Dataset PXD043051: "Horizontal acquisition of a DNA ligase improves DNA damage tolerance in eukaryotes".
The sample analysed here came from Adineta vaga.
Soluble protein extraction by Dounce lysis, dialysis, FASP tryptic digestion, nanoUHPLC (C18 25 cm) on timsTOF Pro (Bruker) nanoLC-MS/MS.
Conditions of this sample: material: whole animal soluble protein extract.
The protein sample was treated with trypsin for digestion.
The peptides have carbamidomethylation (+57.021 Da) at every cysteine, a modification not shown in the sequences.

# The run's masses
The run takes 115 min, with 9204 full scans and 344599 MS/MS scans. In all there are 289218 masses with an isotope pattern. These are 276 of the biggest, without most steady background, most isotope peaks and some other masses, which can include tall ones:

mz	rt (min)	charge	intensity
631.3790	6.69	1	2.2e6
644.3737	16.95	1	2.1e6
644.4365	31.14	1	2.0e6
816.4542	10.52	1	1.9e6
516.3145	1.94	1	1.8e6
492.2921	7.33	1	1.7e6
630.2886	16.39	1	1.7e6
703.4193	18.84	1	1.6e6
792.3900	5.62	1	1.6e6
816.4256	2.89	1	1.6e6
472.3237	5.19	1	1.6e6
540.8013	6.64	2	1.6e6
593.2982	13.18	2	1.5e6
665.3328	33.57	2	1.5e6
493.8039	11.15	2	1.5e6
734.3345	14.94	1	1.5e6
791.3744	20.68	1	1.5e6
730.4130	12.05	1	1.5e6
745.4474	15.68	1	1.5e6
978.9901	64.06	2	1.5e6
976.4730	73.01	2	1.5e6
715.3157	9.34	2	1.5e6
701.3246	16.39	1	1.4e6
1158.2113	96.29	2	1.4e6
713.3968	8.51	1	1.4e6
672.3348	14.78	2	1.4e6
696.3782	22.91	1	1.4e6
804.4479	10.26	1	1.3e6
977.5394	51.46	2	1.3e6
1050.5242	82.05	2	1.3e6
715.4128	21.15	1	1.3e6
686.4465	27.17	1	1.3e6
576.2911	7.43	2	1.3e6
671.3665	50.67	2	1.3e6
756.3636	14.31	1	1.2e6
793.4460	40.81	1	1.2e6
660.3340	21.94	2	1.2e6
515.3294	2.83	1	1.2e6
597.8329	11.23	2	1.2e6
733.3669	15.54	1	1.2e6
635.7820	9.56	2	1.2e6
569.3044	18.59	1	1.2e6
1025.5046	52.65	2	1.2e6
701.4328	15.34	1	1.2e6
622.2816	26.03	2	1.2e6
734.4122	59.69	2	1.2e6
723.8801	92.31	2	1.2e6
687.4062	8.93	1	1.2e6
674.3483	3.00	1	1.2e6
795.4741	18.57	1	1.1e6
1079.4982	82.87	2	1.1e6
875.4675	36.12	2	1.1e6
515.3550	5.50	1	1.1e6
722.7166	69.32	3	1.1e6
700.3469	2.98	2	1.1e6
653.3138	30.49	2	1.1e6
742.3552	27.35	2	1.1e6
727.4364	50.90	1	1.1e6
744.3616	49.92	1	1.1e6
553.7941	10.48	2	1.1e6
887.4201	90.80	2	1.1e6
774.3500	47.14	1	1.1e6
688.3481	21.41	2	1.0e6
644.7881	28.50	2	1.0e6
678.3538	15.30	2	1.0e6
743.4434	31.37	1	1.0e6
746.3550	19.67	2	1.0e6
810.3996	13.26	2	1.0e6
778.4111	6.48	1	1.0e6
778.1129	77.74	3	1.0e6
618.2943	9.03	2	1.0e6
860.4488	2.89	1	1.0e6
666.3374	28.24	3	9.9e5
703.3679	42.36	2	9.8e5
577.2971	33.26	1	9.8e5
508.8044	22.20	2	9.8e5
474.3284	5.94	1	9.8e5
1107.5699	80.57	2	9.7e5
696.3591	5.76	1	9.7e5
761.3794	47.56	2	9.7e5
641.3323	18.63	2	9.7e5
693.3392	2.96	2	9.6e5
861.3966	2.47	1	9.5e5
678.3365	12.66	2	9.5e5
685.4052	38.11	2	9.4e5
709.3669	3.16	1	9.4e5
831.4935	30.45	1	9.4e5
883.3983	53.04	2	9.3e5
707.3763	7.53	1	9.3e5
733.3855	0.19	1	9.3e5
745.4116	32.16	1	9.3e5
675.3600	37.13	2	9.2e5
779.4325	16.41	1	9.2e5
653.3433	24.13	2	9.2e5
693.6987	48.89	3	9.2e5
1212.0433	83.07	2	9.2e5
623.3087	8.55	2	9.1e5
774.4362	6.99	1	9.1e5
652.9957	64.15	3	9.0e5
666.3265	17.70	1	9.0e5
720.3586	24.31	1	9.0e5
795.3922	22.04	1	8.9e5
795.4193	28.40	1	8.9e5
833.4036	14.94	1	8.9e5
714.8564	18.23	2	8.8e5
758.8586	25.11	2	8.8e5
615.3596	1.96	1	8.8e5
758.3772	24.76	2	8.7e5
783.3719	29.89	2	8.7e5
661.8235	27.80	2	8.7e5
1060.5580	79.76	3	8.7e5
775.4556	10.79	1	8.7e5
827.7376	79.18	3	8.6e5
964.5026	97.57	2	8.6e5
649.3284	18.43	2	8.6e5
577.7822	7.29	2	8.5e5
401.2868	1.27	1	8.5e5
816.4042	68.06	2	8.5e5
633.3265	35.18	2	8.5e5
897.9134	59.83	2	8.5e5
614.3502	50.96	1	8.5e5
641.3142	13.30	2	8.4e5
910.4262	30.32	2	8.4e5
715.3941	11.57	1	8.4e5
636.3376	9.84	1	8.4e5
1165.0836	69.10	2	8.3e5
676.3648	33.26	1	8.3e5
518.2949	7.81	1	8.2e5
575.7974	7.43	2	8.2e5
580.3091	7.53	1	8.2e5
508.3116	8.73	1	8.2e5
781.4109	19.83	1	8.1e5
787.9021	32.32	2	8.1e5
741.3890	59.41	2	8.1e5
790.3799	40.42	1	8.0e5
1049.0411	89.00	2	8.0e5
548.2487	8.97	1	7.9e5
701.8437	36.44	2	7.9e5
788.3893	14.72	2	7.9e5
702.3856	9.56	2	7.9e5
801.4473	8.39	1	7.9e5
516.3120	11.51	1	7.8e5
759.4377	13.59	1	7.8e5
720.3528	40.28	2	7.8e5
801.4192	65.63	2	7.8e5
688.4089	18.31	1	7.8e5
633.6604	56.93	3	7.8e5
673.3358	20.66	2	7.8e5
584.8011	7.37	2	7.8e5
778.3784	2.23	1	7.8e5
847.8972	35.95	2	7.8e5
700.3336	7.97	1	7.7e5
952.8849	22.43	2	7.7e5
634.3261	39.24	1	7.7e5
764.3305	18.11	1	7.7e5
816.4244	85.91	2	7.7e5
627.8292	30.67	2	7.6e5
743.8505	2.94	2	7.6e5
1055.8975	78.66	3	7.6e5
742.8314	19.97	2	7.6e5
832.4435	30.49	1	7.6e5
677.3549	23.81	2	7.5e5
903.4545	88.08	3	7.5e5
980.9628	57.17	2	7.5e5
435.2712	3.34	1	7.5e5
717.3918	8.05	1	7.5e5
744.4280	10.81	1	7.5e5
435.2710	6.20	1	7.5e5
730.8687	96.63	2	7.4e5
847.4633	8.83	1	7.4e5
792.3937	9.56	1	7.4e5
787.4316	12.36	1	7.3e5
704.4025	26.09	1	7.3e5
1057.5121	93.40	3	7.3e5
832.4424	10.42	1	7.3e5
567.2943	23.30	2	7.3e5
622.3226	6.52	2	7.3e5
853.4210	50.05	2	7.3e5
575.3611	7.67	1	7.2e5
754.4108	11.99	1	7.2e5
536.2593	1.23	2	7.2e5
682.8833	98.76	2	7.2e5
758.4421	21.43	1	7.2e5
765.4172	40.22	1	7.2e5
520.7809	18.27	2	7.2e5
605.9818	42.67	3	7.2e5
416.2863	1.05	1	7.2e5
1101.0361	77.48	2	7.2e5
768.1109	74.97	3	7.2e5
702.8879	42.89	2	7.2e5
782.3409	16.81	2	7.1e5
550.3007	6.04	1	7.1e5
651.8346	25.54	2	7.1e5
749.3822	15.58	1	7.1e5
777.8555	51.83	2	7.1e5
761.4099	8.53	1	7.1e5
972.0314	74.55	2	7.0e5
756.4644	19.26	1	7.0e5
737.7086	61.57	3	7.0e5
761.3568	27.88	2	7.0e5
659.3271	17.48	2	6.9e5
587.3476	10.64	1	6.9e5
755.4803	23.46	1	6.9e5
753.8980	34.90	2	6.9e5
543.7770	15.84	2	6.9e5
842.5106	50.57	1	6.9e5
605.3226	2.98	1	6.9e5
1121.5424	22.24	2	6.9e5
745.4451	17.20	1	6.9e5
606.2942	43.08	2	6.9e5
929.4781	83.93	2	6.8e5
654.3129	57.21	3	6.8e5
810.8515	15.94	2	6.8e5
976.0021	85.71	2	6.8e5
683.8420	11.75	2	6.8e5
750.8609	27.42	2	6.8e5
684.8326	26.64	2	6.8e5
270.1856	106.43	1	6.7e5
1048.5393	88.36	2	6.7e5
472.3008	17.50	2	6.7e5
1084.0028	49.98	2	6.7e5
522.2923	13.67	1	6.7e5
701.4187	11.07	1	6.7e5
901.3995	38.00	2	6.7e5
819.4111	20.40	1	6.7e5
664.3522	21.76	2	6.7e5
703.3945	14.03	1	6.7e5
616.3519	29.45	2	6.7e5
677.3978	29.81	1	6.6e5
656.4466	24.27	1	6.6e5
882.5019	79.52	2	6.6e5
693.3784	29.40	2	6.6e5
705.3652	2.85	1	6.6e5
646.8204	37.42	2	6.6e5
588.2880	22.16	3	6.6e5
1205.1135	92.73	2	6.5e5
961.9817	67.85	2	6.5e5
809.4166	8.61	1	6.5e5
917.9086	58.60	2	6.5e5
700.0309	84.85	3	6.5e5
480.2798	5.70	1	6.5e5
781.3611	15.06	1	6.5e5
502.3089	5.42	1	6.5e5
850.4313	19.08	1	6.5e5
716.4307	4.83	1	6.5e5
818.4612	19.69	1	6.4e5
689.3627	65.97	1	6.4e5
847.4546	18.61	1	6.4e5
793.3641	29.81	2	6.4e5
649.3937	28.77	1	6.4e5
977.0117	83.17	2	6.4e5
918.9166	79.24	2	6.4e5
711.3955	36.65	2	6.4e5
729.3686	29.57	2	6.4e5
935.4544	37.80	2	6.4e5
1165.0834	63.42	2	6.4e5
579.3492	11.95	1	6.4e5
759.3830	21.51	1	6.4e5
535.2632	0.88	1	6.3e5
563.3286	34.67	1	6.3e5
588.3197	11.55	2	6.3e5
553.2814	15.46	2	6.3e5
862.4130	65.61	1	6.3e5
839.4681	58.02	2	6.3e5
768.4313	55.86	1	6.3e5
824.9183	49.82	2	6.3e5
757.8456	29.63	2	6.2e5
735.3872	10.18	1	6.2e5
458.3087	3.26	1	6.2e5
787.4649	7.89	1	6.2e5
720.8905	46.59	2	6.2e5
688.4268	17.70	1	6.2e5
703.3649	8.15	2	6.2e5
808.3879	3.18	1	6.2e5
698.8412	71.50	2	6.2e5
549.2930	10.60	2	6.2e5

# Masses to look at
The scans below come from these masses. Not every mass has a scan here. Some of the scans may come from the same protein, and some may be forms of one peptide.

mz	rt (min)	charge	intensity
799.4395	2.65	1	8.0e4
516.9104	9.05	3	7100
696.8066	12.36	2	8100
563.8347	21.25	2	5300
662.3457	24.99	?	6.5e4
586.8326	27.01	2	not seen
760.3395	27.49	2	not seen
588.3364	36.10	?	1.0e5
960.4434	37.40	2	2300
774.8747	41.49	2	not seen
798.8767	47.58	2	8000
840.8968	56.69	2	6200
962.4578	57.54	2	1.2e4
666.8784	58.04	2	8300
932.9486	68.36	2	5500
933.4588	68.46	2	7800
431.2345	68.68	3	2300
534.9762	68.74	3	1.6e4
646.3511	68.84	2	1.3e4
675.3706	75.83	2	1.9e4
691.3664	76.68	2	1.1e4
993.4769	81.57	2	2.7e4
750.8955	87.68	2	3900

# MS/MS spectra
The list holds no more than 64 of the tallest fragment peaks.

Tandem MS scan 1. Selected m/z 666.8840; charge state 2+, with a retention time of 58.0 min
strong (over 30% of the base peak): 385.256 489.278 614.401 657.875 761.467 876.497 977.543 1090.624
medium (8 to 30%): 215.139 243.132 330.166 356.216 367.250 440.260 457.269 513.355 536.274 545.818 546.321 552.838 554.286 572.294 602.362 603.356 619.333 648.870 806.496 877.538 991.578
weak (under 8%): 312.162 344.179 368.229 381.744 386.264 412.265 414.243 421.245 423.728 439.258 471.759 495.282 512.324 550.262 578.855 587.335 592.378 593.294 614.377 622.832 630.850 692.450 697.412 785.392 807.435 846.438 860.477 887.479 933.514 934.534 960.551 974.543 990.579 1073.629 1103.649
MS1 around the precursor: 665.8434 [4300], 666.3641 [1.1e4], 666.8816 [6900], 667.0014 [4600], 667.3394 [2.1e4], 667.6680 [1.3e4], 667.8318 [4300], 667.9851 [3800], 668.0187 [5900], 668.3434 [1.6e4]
Proposed sequence: ELLTDFTKPLR
Probability: 0.99
Alternatives: -
From: Uncharacterized protein (XAT740_LOCUS5767, A0A813WPK3, Adineta ricciae)
Interpreted peaks: a2 (215.139), b2 (243.132), internal LTD (330.166), b3 (356.216), y3-NH3 (368.229), y3 (385.256), b4-H2O (439.258), b4 (457.269), y8++ (489.278), y4 (513.355), y9++ (545.818), b5-H2O (554.286), b5 (572.294), y10++ (602.362), y5 (614.401), p-H2O++ (657.875), y6 (761.467), y7 (876.497), y8 (977.543), y9 (1090.624)

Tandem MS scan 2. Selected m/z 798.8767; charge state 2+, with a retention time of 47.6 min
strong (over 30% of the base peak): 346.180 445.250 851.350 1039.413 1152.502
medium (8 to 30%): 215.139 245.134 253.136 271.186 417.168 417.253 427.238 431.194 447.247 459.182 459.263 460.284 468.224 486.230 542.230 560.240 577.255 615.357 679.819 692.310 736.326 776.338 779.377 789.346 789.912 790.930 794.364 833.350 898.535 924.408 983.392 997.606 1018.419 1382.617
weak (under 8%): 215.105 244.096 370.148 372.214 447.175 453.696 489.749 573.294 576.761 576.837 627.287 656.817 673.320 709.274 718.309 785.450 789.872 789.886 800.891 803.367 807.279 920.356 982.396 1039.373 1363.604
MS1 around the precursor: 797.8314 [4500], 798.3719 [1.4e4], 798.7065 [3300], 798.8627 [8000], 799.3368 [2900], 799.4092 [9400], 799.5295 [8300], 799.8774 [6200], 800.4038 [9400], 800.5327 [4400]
Proposed sequence: TLMVIGMDSYHDSK
Probability: 0.99
Alternatives: -
From: Uncharacterized protein (KXQ929_LOCUS1989, A0A818JL04, Adineta steineri)
Interpreted peaks: b2 (215.139), internal LM (245.134), b3 (346.180), y7-H2O++ (417.168), a4 (417.253), b4-H2O (427.238), b4 (445.250), y4-H2O (468.224), y4 (486.230), y10++ (576.761), b6 (615.357), y6-H2O (718.309), y6 (736.326), p-H2O++ (789.872), y7-H2O (833.350), y7 (851.350), y8 (982.396), y9 (1039.413), y10 (1152.502), b12 (1363.604), y12 (1382.617)

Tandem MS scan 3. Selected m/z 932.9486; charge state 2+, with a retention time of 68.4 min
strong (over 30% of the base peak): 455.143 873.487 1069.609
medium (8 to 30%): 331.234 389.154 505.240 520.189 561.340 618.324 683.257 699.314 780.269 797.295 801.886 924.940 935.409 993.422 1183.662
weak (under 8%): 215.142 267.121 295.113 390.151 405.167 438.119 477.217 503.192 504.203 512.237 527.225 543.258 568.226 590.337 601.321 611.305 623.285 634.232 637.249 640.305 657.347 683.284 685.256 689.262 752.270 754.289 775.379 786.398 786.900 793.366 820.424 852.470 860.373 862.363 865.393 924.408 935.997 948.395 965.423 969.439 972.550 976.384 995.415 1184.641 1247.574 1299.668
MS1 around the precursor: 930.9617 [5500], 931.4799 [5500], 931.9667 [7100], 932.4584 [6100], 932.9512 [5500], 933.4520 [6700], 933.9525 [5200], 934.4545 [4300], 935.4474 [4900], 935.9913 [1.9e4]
Proposed sequence: unidentified

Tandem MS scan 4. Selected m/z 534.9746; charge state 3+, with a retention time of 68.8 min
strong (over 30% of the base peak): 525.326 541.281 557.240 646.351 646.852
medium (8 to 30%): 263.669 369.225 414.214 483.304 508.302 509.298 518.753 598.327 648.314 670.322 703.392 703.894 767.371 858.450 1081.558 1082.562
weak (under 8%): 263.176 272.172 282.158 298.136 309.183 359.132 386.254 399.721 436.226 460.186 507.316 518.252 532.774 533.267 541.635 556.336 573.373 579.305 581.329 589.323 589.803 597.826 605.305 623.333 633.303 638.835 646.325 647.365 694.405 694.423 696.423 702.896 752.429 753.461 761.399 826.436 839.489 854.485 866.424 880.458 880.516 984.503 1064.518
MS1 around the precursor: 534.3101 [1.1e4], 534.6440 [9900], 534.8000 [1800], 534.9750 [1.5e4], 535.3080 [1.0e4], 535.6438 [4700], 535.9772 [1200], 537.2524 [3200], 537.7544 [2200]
Proposed sequence: VVIPLPTGWDPRPR
Probability: 0.99
Alternatives: -
From: Uncharacterized protein (BJG266_LOCUS15407, A0A814G836, Adineta steineri)
Interpreted peaks: y2 (272.172), internal TGWD (460.186), y4-H2O (507.316), y4-NH3 (508.302), y4 (525.326), y9-NH3++ (532.774), y9++ (541.281), internal PTGWD (557.240), y10++ (597.826), y10++ isotope (598.327), y5-NH3 (623.333), y11++ (646.351), y11++ isotope (646.852), y12++ (702.896), y12++ isotope (703.392), y12++ 2nd isotope (703.894), y13++ (752.429), y6 (826.436), y7-NH3 (866.424), y8 (984.503), y9 (1081.558)

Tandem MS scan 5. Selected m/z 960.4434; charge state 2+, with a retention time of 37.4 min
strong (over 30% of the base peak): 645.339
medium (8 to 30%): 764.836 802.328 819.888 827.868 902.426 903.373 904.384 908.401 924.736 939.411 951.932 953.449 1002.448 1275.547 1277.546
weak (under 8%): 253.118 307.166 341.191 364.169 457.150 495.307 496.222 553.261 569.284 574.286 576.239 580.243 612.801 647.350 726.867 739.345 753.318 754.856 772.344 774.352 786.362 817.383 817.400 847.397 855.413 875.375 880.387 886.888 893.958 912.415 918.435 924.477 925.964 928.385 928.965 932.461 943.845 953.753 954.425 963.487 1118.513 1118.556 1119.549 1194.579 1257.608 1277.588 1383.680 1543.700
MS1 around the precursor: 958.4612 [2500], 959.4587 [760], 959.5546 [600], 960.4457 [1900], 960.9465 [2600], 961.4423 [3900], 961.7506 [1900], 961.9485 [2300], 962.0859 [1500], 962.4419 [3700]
Proposed sequence: TFQCQHTVTGDPIEMR
Probability: 0.90
Alternatives: -
From: Uncharacterized protein (KXQ929_LOCUS1989, A0A818JL04, Adineta steineri)
Interpreted peaks: y5 (645.339), y13++ (772.344), b6 (802.328), y7 (817.383), y14-NH3++ (827.868), b7 (903.373), y8 (918.435), p-NH3++ (951.932), b8 (1002.448), y10 (1118.556), y10 isotope (1119.549), b11 (1275.547), y12 (1383.680), y13 (1543.700)

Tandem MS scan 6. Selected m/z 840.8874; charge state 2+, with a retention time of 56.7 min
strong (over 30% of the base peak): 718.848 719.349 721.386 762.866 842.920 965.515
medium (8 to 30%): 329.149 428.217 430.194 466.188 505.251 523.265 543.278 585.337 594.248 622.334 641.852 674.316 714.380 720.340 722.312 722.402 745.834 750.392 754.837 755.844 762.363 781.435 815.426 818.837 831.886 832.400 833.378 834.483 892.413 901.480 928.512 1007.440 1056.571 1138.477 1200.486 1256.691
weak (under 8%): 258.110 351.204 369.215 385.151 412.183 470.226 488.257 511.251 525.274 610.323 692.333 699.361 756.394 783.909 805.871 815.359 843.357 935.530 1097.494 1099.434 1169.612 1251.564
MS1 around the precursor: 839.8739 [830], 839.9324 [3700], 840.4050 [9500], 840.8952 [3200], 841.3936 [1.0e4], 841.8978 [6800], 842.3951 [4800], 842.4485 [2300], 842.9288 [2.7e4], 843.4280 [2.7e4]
Proposed sequence: TAQELMDGLQQCMR
Probability: 0.90
Alternatives: -
From: Uncharacterized protein (KXQ929_LOCUS1989, A0A818JL04, Adineta steineri)
Interpreted peaks: b4-H2O (412.183), b4 (430.194), y3 (466.188), b5 (543.278), y4 (594.248), b6 (674.316), y5 (722.312), y12-H2O++ (745.834), y12++ (754.837), y7 (892.413), y8 (1007.440), y9 (1138.477), y10 (1251.564)

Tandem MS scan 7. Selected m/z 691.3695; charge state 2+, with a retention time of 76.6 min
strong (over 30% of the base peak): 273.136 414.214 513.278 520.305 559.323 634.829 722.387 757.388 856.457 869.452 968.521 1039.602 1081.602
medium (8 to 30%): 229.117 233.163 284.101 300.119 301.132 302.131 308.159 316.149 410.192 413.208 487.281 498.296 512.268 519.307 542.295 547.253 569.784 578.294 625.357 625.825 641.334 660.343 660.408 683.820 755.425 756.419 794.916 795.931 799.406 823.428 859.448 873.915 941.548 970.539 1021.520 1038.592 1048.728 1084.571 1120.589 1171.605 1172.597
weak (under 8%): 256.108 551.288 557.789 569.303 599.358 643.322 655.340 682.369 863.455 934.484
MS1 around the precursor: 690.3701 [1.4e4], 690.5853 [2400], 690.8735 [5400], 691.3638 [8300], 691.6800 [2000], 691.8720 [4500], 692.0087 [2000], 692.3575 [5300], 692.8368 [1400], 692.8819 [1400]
Proposed sequence: NWIVFYPSSLR
Probability: 0.99
Alternatives: -
From: Uncharacterized protein (KXQ929_LOCUS1989, A0A818JL04, Adineta steineri)
Interpreted peaks: a2 (273.136), b2-NH3 (284.101), b2 (301.132), b3 (414.214), b4 (513.278), y5-NH3 (542.295), y5 (559.323), y10-NH3++ (625.825), b5-NH3 (643.322), b5 (660.343), p-H2O++ (682.369), y6 (722.387), b6 (823.428), y7 (869.452), y8 (968.521), y9 (1081.602)

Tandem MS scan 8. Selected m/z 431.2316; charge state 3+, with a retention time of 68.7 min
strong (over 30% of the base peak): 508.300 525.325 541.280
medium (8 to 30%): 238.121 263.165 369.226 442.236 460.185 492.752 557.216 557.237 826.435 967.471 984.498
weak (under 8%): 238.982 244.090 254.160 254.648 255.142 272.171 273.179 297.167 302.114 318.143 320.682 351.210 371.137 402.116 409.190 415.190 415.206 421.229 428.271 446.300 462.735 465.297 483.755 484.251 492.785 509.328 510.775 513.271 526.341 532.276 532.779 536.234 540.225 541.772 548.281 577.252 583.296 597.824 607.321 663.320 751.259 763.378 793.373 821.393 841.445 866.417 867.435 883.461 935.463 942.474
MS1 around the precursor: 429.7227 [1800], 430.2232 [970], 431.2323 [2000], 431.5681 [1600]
Against scan 4, this peptide measures about 311.23 Da lighter. Shared peaks include scan 4's y2, y4, y6, y8, y9++ and y10++.
Proposed sequence: PLPTGWDPRPR
Probability: 0.90
Alternatives: -
From: Uncharacterized protein (BJG266_LOCUS15407, A0A814G836, Adineta steineri)
Interpreted peaks: y2-H2O (254.160), y2-NH3 (255.142), y4++ (263.165), y2 (272.171), internal WD (302.114), y5++ (320.682), y3 (428.271), y7++ (442.236), internal TGWD (460.185), y8-H2O++ (483.755), y8++ (492.752), y4-NH3 (508.300), b9++ (510.775), y4 (525.325), y9-H2O++ (532.276), y9++ (541.280), internal PTGWD (557.237), y10++ (597.824), y6 (826.435), y7-NH3 (866.417), y7 (883.461), y8-NH3 (967.471), y8 (984.498)

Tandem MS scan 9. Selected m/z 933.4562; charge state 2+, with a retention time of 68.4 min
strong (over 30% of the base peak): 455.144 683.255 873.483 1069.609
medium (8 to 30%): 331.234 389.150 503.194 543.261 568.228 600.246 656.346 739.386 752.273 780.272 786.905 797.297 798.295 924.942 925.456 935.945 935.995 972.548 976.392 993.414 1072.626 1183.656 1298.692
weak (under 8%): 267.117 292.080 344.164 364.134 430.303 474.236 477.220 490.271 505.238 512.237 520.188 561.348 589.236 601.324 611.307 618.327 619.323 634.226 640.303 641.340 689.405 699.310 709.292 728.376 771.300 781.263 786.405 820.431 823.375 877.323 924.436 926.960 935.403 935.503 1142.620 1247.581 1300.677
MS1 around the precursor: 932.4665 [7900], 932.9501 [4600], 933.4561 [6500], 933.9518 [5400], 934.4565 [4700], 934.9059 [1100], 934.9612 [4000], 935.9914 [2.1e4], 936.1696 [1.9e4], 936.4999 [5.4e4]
Proposed sequence: YMCLDNPVPSQMVLAK
Probability: 0.99
Alternatives: -
From: Uncharacterized protein (KXQ929_LOCUS1989, A0A818JL04, Adineta steineri)
Interpreted peaks: a2 (267.117), internal MC (292.080), y3 (331.234), internal CLD (389.150), y4 (430.303), b3 (455.144), internal CLDN (503.194), internal MCLD (520.188), internal PSQMV (543.261), y5 (561.348), b4 (568.228), y12-NH3++ (641.340), internal PSQMVL (656.346), b5 (683.255), y6 (689.405), b6-NH3 (780.272), y14++ (786.405), y14++ isotope (786.905), b6 (797.297), y8 (873.483), b7-NH3 (877.323), p-H2O++ (924.436), p-NH3++ (924.942), y9 (972.548), b8-NH3 (976.392), b8 (993.414), y10 (1069.609), y11 (1183.656), y12 (1298.692)

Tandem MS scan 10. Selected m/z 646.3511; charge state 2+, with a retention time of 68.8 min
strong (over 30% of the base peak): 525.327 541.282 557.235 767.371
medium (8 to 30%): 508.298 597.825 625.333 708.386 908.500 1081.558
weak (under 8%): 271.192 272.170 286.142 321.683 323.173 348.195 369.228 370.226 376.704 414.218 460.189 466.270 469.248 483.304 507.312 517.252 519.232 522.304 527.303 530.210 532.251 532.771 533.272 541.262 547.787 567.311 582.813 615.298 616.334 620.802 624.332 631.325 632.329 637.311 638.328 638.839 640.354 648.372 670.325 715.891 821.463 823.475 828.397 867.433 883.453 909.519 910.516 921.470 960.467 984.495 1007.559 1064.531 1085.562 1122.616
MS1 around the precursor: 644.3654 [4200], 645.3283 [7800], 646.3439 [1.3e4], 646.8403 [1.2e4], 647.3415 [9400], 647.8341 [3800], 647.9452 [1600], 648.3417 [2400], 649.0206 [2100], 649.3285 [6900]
The same neutral mass as scan 8, in a different charge state and at about the same time. The peaks in common include scan 8's y2, y4, y7, y8, y9++ and y10++.
Proposed sequence: PLPTGWDPRPR
Probability: 0.99
Alternatives: -
From: Uncharacterized protein (BJG266_LOCUS15407, A0A814G836, Adineta steineri)
Interpreted peaks: y2 (272.170), b5 (466.270), y4-H2O (507.312), y4-NH3 (508.298), y4 (525.327), y9-NH3++ (532.771), y9-NH3++ isotope (533.272), y9++ (541.282), internal PTGWD (557.235), y10++ (597.825), y5 (640.354), b7 (767.371), y7 (883.453), y8 (984.495), y9-NH3 (1064.531), y9 (1081.558)

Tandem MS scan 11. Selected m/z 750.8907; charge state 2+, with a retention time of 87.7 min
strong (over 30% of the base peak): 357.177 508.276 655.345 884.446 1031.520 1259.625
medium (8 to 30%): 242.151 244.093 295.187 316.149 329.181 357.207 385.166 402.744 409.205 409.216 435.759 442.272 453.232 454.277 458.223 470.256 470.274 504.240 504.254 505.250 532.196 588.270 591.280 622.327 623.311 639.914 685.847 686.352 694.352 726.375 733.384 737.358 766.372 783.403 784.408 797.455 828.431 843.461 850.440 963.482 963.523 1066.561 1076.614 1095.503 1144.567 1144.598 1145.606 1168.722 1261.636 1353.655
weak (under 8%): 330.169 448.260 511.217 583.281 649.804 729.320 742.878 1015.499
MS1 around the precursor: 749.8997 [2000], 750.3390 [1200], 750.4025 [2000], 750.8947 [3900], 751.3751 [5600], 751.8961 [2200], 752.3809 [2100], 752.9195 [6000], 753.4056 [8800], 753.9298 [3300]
Proposed sequence: LQDIFTQFVDFK
Probability: 0.99
Alternatives: -
From: Uncharacterized protein (KXQ929_LOCUS1989, A0A818JL04, Adineta steineri)
Interpreted peaks: b2 (242.151), internal QD (244.093), a3 (329.181), b3 (357.177), y3 (409.205), b4-NH3 (453.232), b4 (470.256), y4 (508.276), y5 (655.345), y11-NH3++ (685.847), y11-NH3++ isotope (686.352), y11++ (694.352), y6-NH3 (766.372), y6 (783.403), b7-H2O (828.431), y7 (884.446), y8 (1031.520), y9 (1144.598), y10 (1259.625)

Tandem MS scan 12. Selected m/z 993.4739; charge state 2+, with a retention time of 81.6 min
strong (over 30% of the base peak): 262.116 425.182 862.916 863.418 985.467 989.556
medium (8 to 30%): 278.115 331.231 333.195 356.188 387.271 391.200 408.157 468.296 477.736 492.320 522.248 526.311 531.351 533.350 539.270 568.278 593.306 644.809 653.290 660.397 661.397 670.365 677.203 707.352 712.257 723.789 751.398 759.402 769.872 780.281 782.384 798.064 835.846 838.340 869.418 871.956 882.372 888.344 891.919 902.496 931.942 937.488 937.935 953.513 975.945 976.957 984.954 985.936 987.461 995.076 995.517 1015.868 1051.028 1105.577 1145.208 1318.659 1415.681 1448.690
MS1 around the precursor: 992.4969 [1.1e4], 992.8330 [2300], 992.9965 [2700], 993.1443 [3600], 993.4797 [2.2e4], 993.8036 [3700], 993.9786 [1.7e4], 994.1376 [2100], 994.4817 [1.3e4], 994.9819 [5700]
Proposed sequence: FNYLDNDDSELESLIAK
Probability: 0.99
Alternatives: -
From: F-box domain-containing protein (EDS130_LOCUS64, A0A813MBY5, Adineta ricciae)
Interpreted peaks: b2 (262.116), y3 (331.231), internal NYL (391.200), b3-NH3 (408.157), b3 (425.182), y5 (531.351), b5 (653.290), y6 (660.397), y15++ (862.916), y15++ isotope (863.418), b7 (882.372), p-NH3++ (984.954), y9 (989.556), y13 (1448.690)

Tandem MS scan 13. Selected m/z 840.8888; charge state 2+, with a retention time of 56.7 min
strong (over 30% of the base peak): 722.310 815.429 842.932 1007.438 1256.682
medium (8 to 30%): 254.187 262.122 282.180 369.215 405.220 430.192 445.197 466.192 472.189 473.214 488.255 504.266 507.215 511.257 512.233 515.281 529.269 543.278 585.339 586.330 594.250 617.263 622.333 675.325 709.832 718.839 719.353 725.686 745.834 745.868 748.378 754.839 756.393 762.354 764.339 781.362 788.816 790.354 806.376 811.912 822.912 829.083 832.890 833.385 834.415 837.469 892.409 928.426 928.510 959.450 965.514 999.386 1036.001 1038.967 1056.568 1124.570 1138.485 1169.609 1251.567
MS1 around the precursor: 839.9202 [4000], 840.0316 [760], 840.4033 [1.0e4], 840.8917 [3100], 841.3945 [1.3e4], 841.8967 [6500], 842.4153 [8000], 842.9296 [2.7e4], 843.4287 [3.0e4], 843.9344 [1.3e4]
The same precursor as scan 6 and at about the same time. Recurring here: scan 6's y3, y4, y5, y7, y8, y9, y10 and y12++.
Proposed sequence: TAQELMDGLQQCMR
Probability: 0.90
Alternatives: -
From: Uncharacterized protein (KXQ929_LOCUS1989, A0A818JL04, Adineta steineri)
Interpreted peaks: b4 (430.192), y3 (466.192), a5 (515.281), b5 (543.278), y4 (594.250), y5 (722.310), y12-H2O++ (745.834), y12++ (754.839), y13++ (790.354), y7 (892.409), b9 (959.450), y8 (1007.438), y9 (1138.485), y10 (1251.567)

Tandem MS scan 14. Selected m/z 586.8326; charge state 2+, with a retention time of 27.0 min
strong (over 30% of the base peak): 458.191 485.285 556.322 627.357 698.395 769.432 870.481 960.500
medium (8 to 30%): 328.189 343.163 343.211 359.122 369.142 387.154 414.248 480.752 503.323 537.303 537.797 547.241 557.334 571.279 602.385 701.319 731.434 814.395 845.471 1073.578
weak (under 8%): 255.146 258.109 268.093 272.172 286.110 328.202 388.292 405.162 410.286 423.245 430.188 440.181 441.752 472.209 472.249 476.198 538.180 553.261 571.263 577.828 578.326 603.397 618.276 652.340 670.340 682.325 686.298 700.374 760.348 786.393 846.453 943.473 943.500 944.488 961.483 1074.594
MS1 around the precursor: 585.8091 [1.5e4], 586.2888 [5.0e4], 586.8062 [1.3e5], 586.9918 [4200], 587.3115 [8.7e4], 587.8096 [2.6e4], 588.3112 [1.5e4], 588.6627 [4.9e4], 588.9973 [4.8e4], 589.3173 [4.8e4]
Proposed sequence: VLDNEVDKIK
Probability: 0.99
Alternatives: -
From: Uncharacterized protein (XAT740_LOCUS5767, A0A813WPK3, Adineta ricciae)
Interpreted peaks: b3 (328.189), internal LDN (343.163), internal DNE (359.122), y3 (388.292), y7++ (423.245), internal DNEV (458.191), y8-NH3++ (472.249), y8++ (480.752), y4 (503.323), y9++ (537.303), b5-H2O (553.261), b5 (571.279), p-H2O++ (577.828), p-NH3++ (578.326), y5 (602.385), b6-H2O (652.340), b6 (670.340), y6 (731.434), y7 (845.471), y8-NH3 (943.473), y8 (960.500), y9 (1073.578)

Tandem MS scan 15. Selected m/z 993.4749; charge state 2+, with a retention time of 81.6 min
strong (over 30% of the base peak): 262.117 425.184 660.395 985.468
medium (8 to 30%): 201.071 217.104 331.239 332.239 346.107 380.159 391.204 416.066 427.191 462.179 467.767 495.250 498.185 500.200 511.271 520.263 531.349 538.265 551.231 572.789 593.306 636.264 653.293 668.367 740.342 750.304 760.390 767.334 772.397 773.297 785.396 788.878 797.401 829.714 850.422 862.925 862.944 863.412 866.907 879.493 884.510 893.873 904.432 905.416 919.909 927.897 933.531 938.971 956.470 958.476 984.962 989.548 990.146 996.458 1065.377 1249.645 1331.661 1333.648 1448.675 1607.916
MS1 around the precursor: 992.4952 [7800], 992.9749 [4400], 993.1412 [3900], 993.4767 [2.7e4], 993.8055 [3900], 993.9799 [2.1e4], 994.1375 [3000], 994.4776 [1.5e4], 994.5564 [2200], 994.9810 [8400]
Same precursor as scan 12 and at about the same time. Shared peaks include scan 12's b3, b5, y3, y5, y6, y9, y13 and y15++.
Proposed sequence: FNYLDNDDSELESLIAK
Probability: 0.99
Alternatives: -
From: F-box domain-containing protein (EDS130_LOCUS64, A0A813MBY5, Adineta ricciae)
Interpreted peaks: b2 (262.117), y3 (331.239), b3 (425.184), b4-H2O (520.263), y5 (531.349), b4 (538.265), b5-NH3 (636.264), b5 (653.293), y6 (660.395), b6-NH3 (750.304), b6 (767.334), y15++ (862.925), y8-H2O (884.510), p-NH3++ (984.962), y9 (989.548), y12 (1333.648), y13 (1448.675)

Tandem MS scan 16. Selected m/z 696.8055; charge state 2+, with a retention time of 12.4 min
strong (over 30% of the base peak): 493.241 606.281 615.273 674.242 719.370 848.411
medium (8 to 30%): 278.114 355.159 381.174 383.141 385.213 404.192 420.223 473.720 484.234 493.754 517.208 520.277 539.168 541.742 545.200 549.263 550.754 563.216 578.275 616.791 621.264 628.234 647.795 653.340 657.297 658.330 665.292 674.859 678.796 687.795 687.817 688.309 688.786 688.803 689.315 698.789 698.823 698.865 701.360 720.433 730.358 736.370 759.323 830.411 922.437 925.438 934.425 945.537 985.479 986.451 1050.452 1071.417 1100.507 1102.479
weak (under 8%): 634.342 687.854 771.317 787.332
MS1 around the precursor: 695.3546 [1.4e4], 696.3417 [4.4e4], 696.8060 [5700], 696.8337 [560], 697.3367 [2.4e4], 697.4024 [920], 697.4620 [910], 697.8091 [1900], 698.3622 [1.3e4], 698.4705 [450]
Proposed sequence: YEDHELGESASR
Probability: 0.99
Alternatives: -
From: PARP-type domain-containing protein (XAT740_LOCUS28286, A0A815CXL6, Adineta ricciae)
Interpreted peaks: y4 (420.223), y9-H2O++ (484.234), y9++ (493.241), a4 (517.208), y10-H2O++ (541.742), b4 (545.200), y5 (549.263), y10++ (550.754), y6 (606.281), y11++ (615.273), b5 (674.242), p-H2O++ (687.795), y7-H2O (701.360), y7 (719.370), b6 (787.332), y8-H2O (830.411), y8 (848.411), y9 (985.479), y10 (1100.507)

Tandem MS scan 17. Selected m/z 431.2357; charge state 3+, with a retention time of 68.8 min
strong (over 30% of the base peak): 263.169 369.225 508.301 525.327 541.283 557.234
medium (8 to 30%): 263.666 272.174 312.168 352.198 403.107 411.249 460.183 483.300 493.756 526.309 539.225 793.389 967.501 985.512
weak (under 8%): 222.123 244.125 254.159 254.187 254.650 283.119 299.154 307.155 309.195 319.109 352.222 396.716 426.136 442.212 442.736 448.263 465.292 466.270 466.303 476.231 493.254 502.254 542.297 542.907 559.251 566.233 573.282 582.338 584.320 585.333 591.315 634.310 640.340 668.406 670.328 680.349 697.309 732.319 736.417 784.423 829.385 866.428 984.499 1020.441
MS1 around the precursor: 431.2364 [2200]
Same neutral mass as scan 10, at another charge and at about the same time. Recurring here: that scan's b5, y2, y4, y5, y8 and y9++.
Proposed sequence: PLPTGWDPRPR
Probability: 0.99
Alternatives: -
From: Uncharacterized protein (BJG266_LOCUS15407, A0A814G836, Adineta steineri)
Interpreted peaks: y4-NH3++ (254.650), y4++ (263.169), y2 (272.174), y5-NH3++ (312.168), y3-NH3 (411.249), internal PTGW (442.212), b5-H2O (448.263), internal TGWD (460.183), b5 (466.270), b9-NH3++ (502.254), y4-NH3 (508.301), y4 (525.327), y9++ (541.283), internal PTGWD (557.234), y5 (640.340), y7-NH3 (866.428), y8 (984.499)

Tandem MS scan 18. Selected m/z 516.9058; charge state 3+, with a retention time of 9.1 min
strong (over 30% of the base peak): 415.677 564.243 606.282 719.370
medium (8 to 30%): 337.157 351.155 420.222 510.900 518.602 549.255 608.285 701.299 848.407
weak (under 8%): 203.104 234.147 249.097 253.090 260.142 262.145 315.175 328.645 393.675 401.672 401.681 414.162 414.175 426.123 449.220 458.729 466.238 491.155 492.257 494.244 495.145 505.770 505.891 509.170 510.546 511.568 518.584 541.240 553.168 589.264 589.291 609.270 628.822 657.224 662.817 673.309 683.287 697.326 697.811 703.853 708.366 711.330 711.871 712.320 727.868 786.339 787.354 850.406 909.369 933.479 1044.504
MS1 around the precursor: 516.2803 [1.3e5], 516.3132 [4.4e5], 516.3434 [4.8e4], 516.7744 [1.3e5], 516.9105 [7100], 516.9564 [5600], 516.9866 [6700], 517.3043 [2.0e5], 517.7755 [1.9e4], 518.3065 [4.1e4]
Against scan 16, this peptide measures about 156.10 Da heavier. Recurring here: scan 16's y4, y5, y6, y7 and y8. Moved by the same mass: that scan's b4 to 701.299 (b5 here).
Proposed sequence: RYEDHELGESASR
Probability: 0.99
Alternatives: -
From: PARP-type domain-containing protein (XAT740_LOCUS28286, A0A815CXL6, Adineta ricciae)
Interpreted peaks: y3-H2O (315.175), b5++ (351.155), b6++ (415.677), y4 (420.222), b3 (449.220), p-H2O+++ (510.900), y5 (549.255), b4 (564.243), y6-NH3 (589.264), y6 (606.282), a5 (673.309), b5-H2O (683.287), b5 (701.299), y7 (719.370), y8 (848.407)

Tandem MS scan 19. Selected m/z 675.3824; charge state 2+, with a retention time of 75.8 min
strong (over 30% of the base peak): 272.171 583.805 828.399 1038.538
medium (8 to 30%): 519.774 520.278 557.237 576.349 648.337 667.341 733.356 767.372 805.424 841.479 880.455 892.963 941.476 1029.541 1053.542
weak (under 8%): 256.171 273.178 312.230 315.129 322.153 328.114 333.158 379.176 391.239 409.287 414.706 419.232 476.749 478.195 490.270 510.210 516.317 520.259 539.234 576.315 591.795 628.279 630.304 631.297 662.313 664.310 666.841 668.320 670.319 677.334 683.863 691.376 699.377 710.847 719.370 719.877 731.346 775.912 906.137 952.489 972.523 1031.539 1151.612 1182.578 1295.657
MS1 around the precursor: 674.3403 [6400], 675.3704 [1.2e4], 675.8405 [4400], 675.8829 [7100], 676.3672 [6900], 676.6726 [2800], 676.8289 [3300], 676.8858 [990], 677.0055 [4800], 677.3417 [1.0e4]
Against scan 4, this peptide measures about 253.15 Da lighter. Recurring here: scan 4's y2. Shifted by that mass, divided by the ion's charge: scan 4's y8 to 731.346 (y6 here), y9 to 828.399 (y7 here), y9++ to 414.706 (y7++ here), y11++ to 519.774 (y9++ here), y12++ to 576.315 (y10++ here).
Proposed sequence: VVIPLPTGWDPR
Probability: 0.99
Alternatives: -
From: Uncharacterized protein (BJG266_LOCUS15407, A0A814G836, Adineta steineri)
Interpreted peaks: y2 (272.171), b3 (312.230), b4 (409.287), y7++ (414.706), y9++ (519.774), y9++ isotope (520.278), internal PTGWD (557.237), y10++ (576.315), y5 (630.304), y6 (731.346), y7 (828.399), y8 (941.476), y9 (1038.538), y10 (1151.612)

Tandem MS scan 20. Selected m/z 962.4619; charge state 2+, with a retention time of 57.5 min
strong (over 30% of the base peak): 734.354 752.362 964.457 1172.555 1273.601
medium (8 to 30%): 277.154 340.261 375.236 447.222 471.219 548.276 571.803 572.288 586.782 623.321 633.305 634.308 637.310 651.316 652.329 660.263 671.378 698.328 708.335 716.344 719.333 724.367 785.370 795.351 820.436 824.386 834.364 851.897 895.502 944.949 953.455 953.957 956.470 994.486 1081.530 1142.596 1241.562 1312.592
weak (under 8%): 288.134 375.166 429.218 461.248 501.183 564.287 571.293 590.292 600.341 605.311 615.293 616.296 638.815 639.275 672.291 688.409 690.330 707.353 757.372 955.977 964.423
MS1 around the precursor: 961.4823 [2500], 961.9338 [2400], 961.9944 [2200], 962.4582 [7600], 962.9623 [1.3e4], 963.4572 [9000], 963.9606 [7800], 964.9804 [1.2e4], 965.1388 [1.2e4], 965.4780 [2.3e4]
Proposed sequence: LYSTWTPLQDEETNAR
Probability: 0.90
Alternatives: -
From: a variant or close relative of F-box domain-containing protein (EDS130_LOCUS64, A0A813MBY5, Adineta ricciae)
Interpreted peaks: b2 (277.154), internal TW (288.134), internal STW (375.166), b4-H2O (447.222), y4 (461.248), y10++ (586.782), y5 (590.292), a5 (623.321), b5-H2O (633.305), y11++ (637.310), b5 (651.316), y6 (719.333), a6 (724.367), b6-H2O (734.354), b6 (752.362), y14++ (824.386), y7 (834.364), p-H2O++ (953.455), p-NH3++ (953.957), y10 (1172.555), y11 (1273.601)

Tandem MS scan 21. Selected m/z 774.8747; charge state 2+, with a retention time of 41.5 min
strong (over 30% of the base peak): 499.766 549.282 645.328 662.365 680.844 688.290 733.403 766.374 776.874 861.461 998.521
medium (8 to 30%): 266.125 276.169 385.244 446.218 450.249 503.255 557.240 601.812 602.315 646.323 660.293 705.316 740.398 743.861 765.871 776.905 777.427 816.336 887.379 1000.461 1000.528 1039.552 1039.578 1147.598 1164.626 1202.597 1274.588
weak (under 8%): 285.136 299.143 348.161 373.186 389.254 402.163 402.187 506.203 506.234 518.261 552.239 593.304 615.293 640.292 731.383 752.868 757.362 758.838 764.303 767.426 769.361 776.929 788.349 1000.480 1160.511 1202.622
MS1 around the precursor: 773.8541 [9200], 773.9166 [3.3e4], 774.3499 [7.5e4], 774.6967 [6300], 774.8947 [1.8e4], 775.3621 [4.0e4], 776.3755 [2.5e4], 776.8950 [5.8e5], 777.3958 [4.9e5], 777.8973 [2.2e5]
Proposed sequence: GMASGFHQALCLTR
Probability: 0.99
Alternatives: -
From: Uncharacterized protein (XAT740_LOCUS5767, A0A813WPK3, Adineta ricciae)
Interpreted peaks: internal HQ (266.125), y2 (276.169), internal FH (285.136), y3 (389.254), internal HQAL (450.249), y8++ (499.766), y4 (549.282), y10-NH3++ (593.304), y10++ (601.812), y11++ (645.328), a7 (660.293), y5 (662.365), y12++ (680.844), b7 (688.290), y6 (733.403), p-H2O++ (765.871), p-NH3++ (766.374), a8 (788.349), b8 (816.336), y7 (861.461), b9 (887.379), y8 (998.521), b10 (1000.461), b11 (1160.511), y10 (1202.622)

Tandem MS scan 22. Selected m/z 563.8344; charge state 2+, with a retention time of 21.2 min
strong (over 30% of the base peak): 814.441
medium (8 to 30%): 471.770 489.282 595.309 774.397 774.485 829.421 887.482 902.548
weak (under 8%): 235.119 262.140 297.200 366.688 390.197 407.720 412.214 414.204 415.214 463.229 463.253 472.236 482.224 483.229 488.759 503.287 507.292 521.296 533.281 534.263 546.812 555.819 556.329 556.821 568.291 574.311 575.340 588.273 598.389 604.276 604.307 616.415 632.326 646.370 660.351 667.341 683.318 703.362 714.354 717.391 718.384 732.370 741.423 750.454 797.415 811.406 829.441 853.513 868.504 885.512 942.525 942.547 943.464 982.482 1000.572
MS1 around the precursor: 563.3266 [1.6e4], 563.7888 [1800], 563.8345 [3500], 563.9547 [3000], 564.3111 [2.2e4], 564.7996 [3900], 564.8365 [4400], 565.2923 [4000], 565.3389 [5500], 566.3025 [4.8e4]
Proposed sequence: ALKPLDSVQR
Probability: 0.80
Alternatives: -
From: Uncharacterized protein (XAT740_LOCUS5767, A0A813WPK3, Adineta ricciae), if the peptide is right
Interpreted peaks: y7++ (407.720), y8-NH3++ (463.253), y8++ (471.770), y4 (489.282), y5 (604.307), y6 (717.391), y7-NH3 (797.415), y7 (814.441), y8 (942.547)

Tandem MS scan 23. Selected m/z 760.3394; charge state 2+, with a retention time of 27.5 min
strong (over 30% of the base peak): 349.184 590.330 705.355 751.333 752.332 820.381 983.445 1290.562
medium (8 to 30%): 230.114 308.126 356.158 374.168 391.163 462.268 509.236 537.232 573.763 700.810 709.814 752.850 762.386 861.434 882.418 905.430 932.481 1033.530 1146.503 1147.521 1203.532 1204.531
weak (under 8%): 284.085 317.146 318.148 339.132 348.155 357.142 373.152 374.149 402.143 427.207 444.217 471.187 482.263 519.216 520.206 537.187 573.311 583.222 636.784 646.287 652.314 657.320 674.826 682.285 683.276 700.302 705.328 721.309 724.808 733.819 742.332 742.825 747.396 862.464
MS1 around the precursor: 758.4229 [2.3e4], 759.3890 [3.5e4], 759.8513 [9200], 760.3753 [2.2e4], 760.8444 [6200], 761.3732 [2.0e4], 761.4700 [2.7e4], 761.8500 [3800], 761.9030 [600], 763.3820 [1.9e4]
Proposed sequence: TQSGYYDDQLSSR
Probability: 0.99
Alternatives: -
From: F-box domain-containing protein (EDS130_LOCUS64, A0A813MBY5, Adineta ricciae)
Interpreted peaks: b2 (230.114), internal SGY (308.126), b3 (317.146), y3 (349.184), b4-H2O (356.158), b4-NH3 (357.142), b4 (374.168), y4 (462.268), internal SGYY (471.187), a5 (509.236), b5-H2O (519.216), b5-NH3 (520.206), b5 (537.232), y9++ (573.763), y5 (590.330), y11-H2O++ (636.784), b6-H2O (682.285), b6 (700.302), y12-H2O++ (700.810), y6 (705.355), y12++ (709.814), p-H2O++ (751.333), y7 (820.381), y8 (983.445), y9 (1146.503), y10 (1203.532), y10 isotope (1204.531), y11 (1290.562)

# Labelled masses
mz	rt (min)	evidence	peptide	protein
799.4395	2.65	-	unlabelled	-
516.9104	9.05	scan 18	RYEDHELGESASR	PARP-type domain-containing protein (A0A815CXL6)
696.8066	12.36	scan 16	YEDHELGESASR	PARP-type domain-containing protein (A0A815CXL6)
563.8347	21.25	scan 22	ALKPLDSVQR (uncertain)	Uncharacterized protein (A0A813WPK3), if the peptide is right
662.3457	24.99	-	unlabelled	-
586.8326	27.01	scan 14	VLDNEVDKIK	Uncharacterized protein (A0A813WPK3)
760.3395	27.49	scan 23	TQSGYYDDQLSSR	F-box domain-containing protein (A0A813MBY5)
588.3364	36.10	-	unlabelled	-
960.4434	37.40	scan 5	TFQCQHTVTGDPIEMR	Uncharacterized protein (A0A818JL04)
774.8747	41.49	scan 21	GMASGFHQALCLTR	Uncharacterized protein (A0A813WPK3)
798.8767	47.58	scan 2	TLMVIGMDSYHDSK	Uncharacterized protein (A0A818JL04)
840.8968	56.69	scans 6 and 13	TAQELMDGLQQCMR	Uncharacterized protein (A0A818JL04)
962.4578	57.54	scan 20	LYSTWTPLQDEETNAR	a variant or close relative of F-box domain-containing protein (A0A813MBY5)
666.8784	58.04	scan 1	ELLTDFTKPLR	Uncharacterized protein (A0A813WPK3)
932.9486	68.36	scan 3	unlabelled	-
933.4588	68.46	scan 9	YMCLDNPVPSQMVLAK	Uncharacterized protein (A0A818JL04)
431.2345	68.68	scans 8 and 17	PLPTGWDPRPR	Uncharacterized protein (A0A814G836)
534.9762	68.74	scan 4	VVIPLPTGWDPRPR	Uncharacterized protein (A0A814G836)
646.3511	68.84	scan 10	PLPTGWDPRPR	Uncharacterized protein (A0A814G836)
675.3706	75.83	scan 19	VVIPLPTGWDPR	Uncharacterized protein (A0A814G836)
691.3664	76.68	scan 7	NWIVFYPSSLR	Uncharacterized protein (A0A818JL04)
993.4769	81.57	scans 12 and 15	FNYLDNDDSELESLIAK	F-box domain-containing protein (A0A813MBY5)
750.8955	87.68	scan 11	LQDIFTQFVDFK	Uncharacterized protein (A0A818JL04)

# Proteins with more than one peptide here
- Scans 1, 14 and 21: 3 peptides of Uncharacterized protein (XAT740_LOCUS5767, A0A813WPK3, Adineta ricciae). These scans cover residues 167-177, 258-271 and 761-770 of its 941 residues. Scan 22 may belong here too.
- Scans 2, 5, 6, 7, 9, 11 and 13: 6 peptides of Uncharacterized protein (KXQ929_LOCUS1989, A0A818JL04, Adineta steineri). These scans cover residues 217-232, 321-332, 533-543, 613-628, 664-677 and 706-719 of its 901 residues.
- Scans 4, 8, 10, 17 and 19: 3 peptides of Uncharacterized protein (BJG266_LOCUS15407, A0A814G836, Adineta steineri). These scans cover residues 76-89 of its 162 residues.
- Scans 12, 15, 20 and 23: 3 peptides of F-box domain-containing protein (EDS130_LOCUS64, A0A813MBY5, Adineta ricciae) or of its close relatives.
- Scans 16 and 18: 2 peptides of PARP-type domain-containing protein (XAT740_LOCUS28286, A0A815CXL6, Adineta ricciae). These scans cover residues 4-16 of its 166 residues.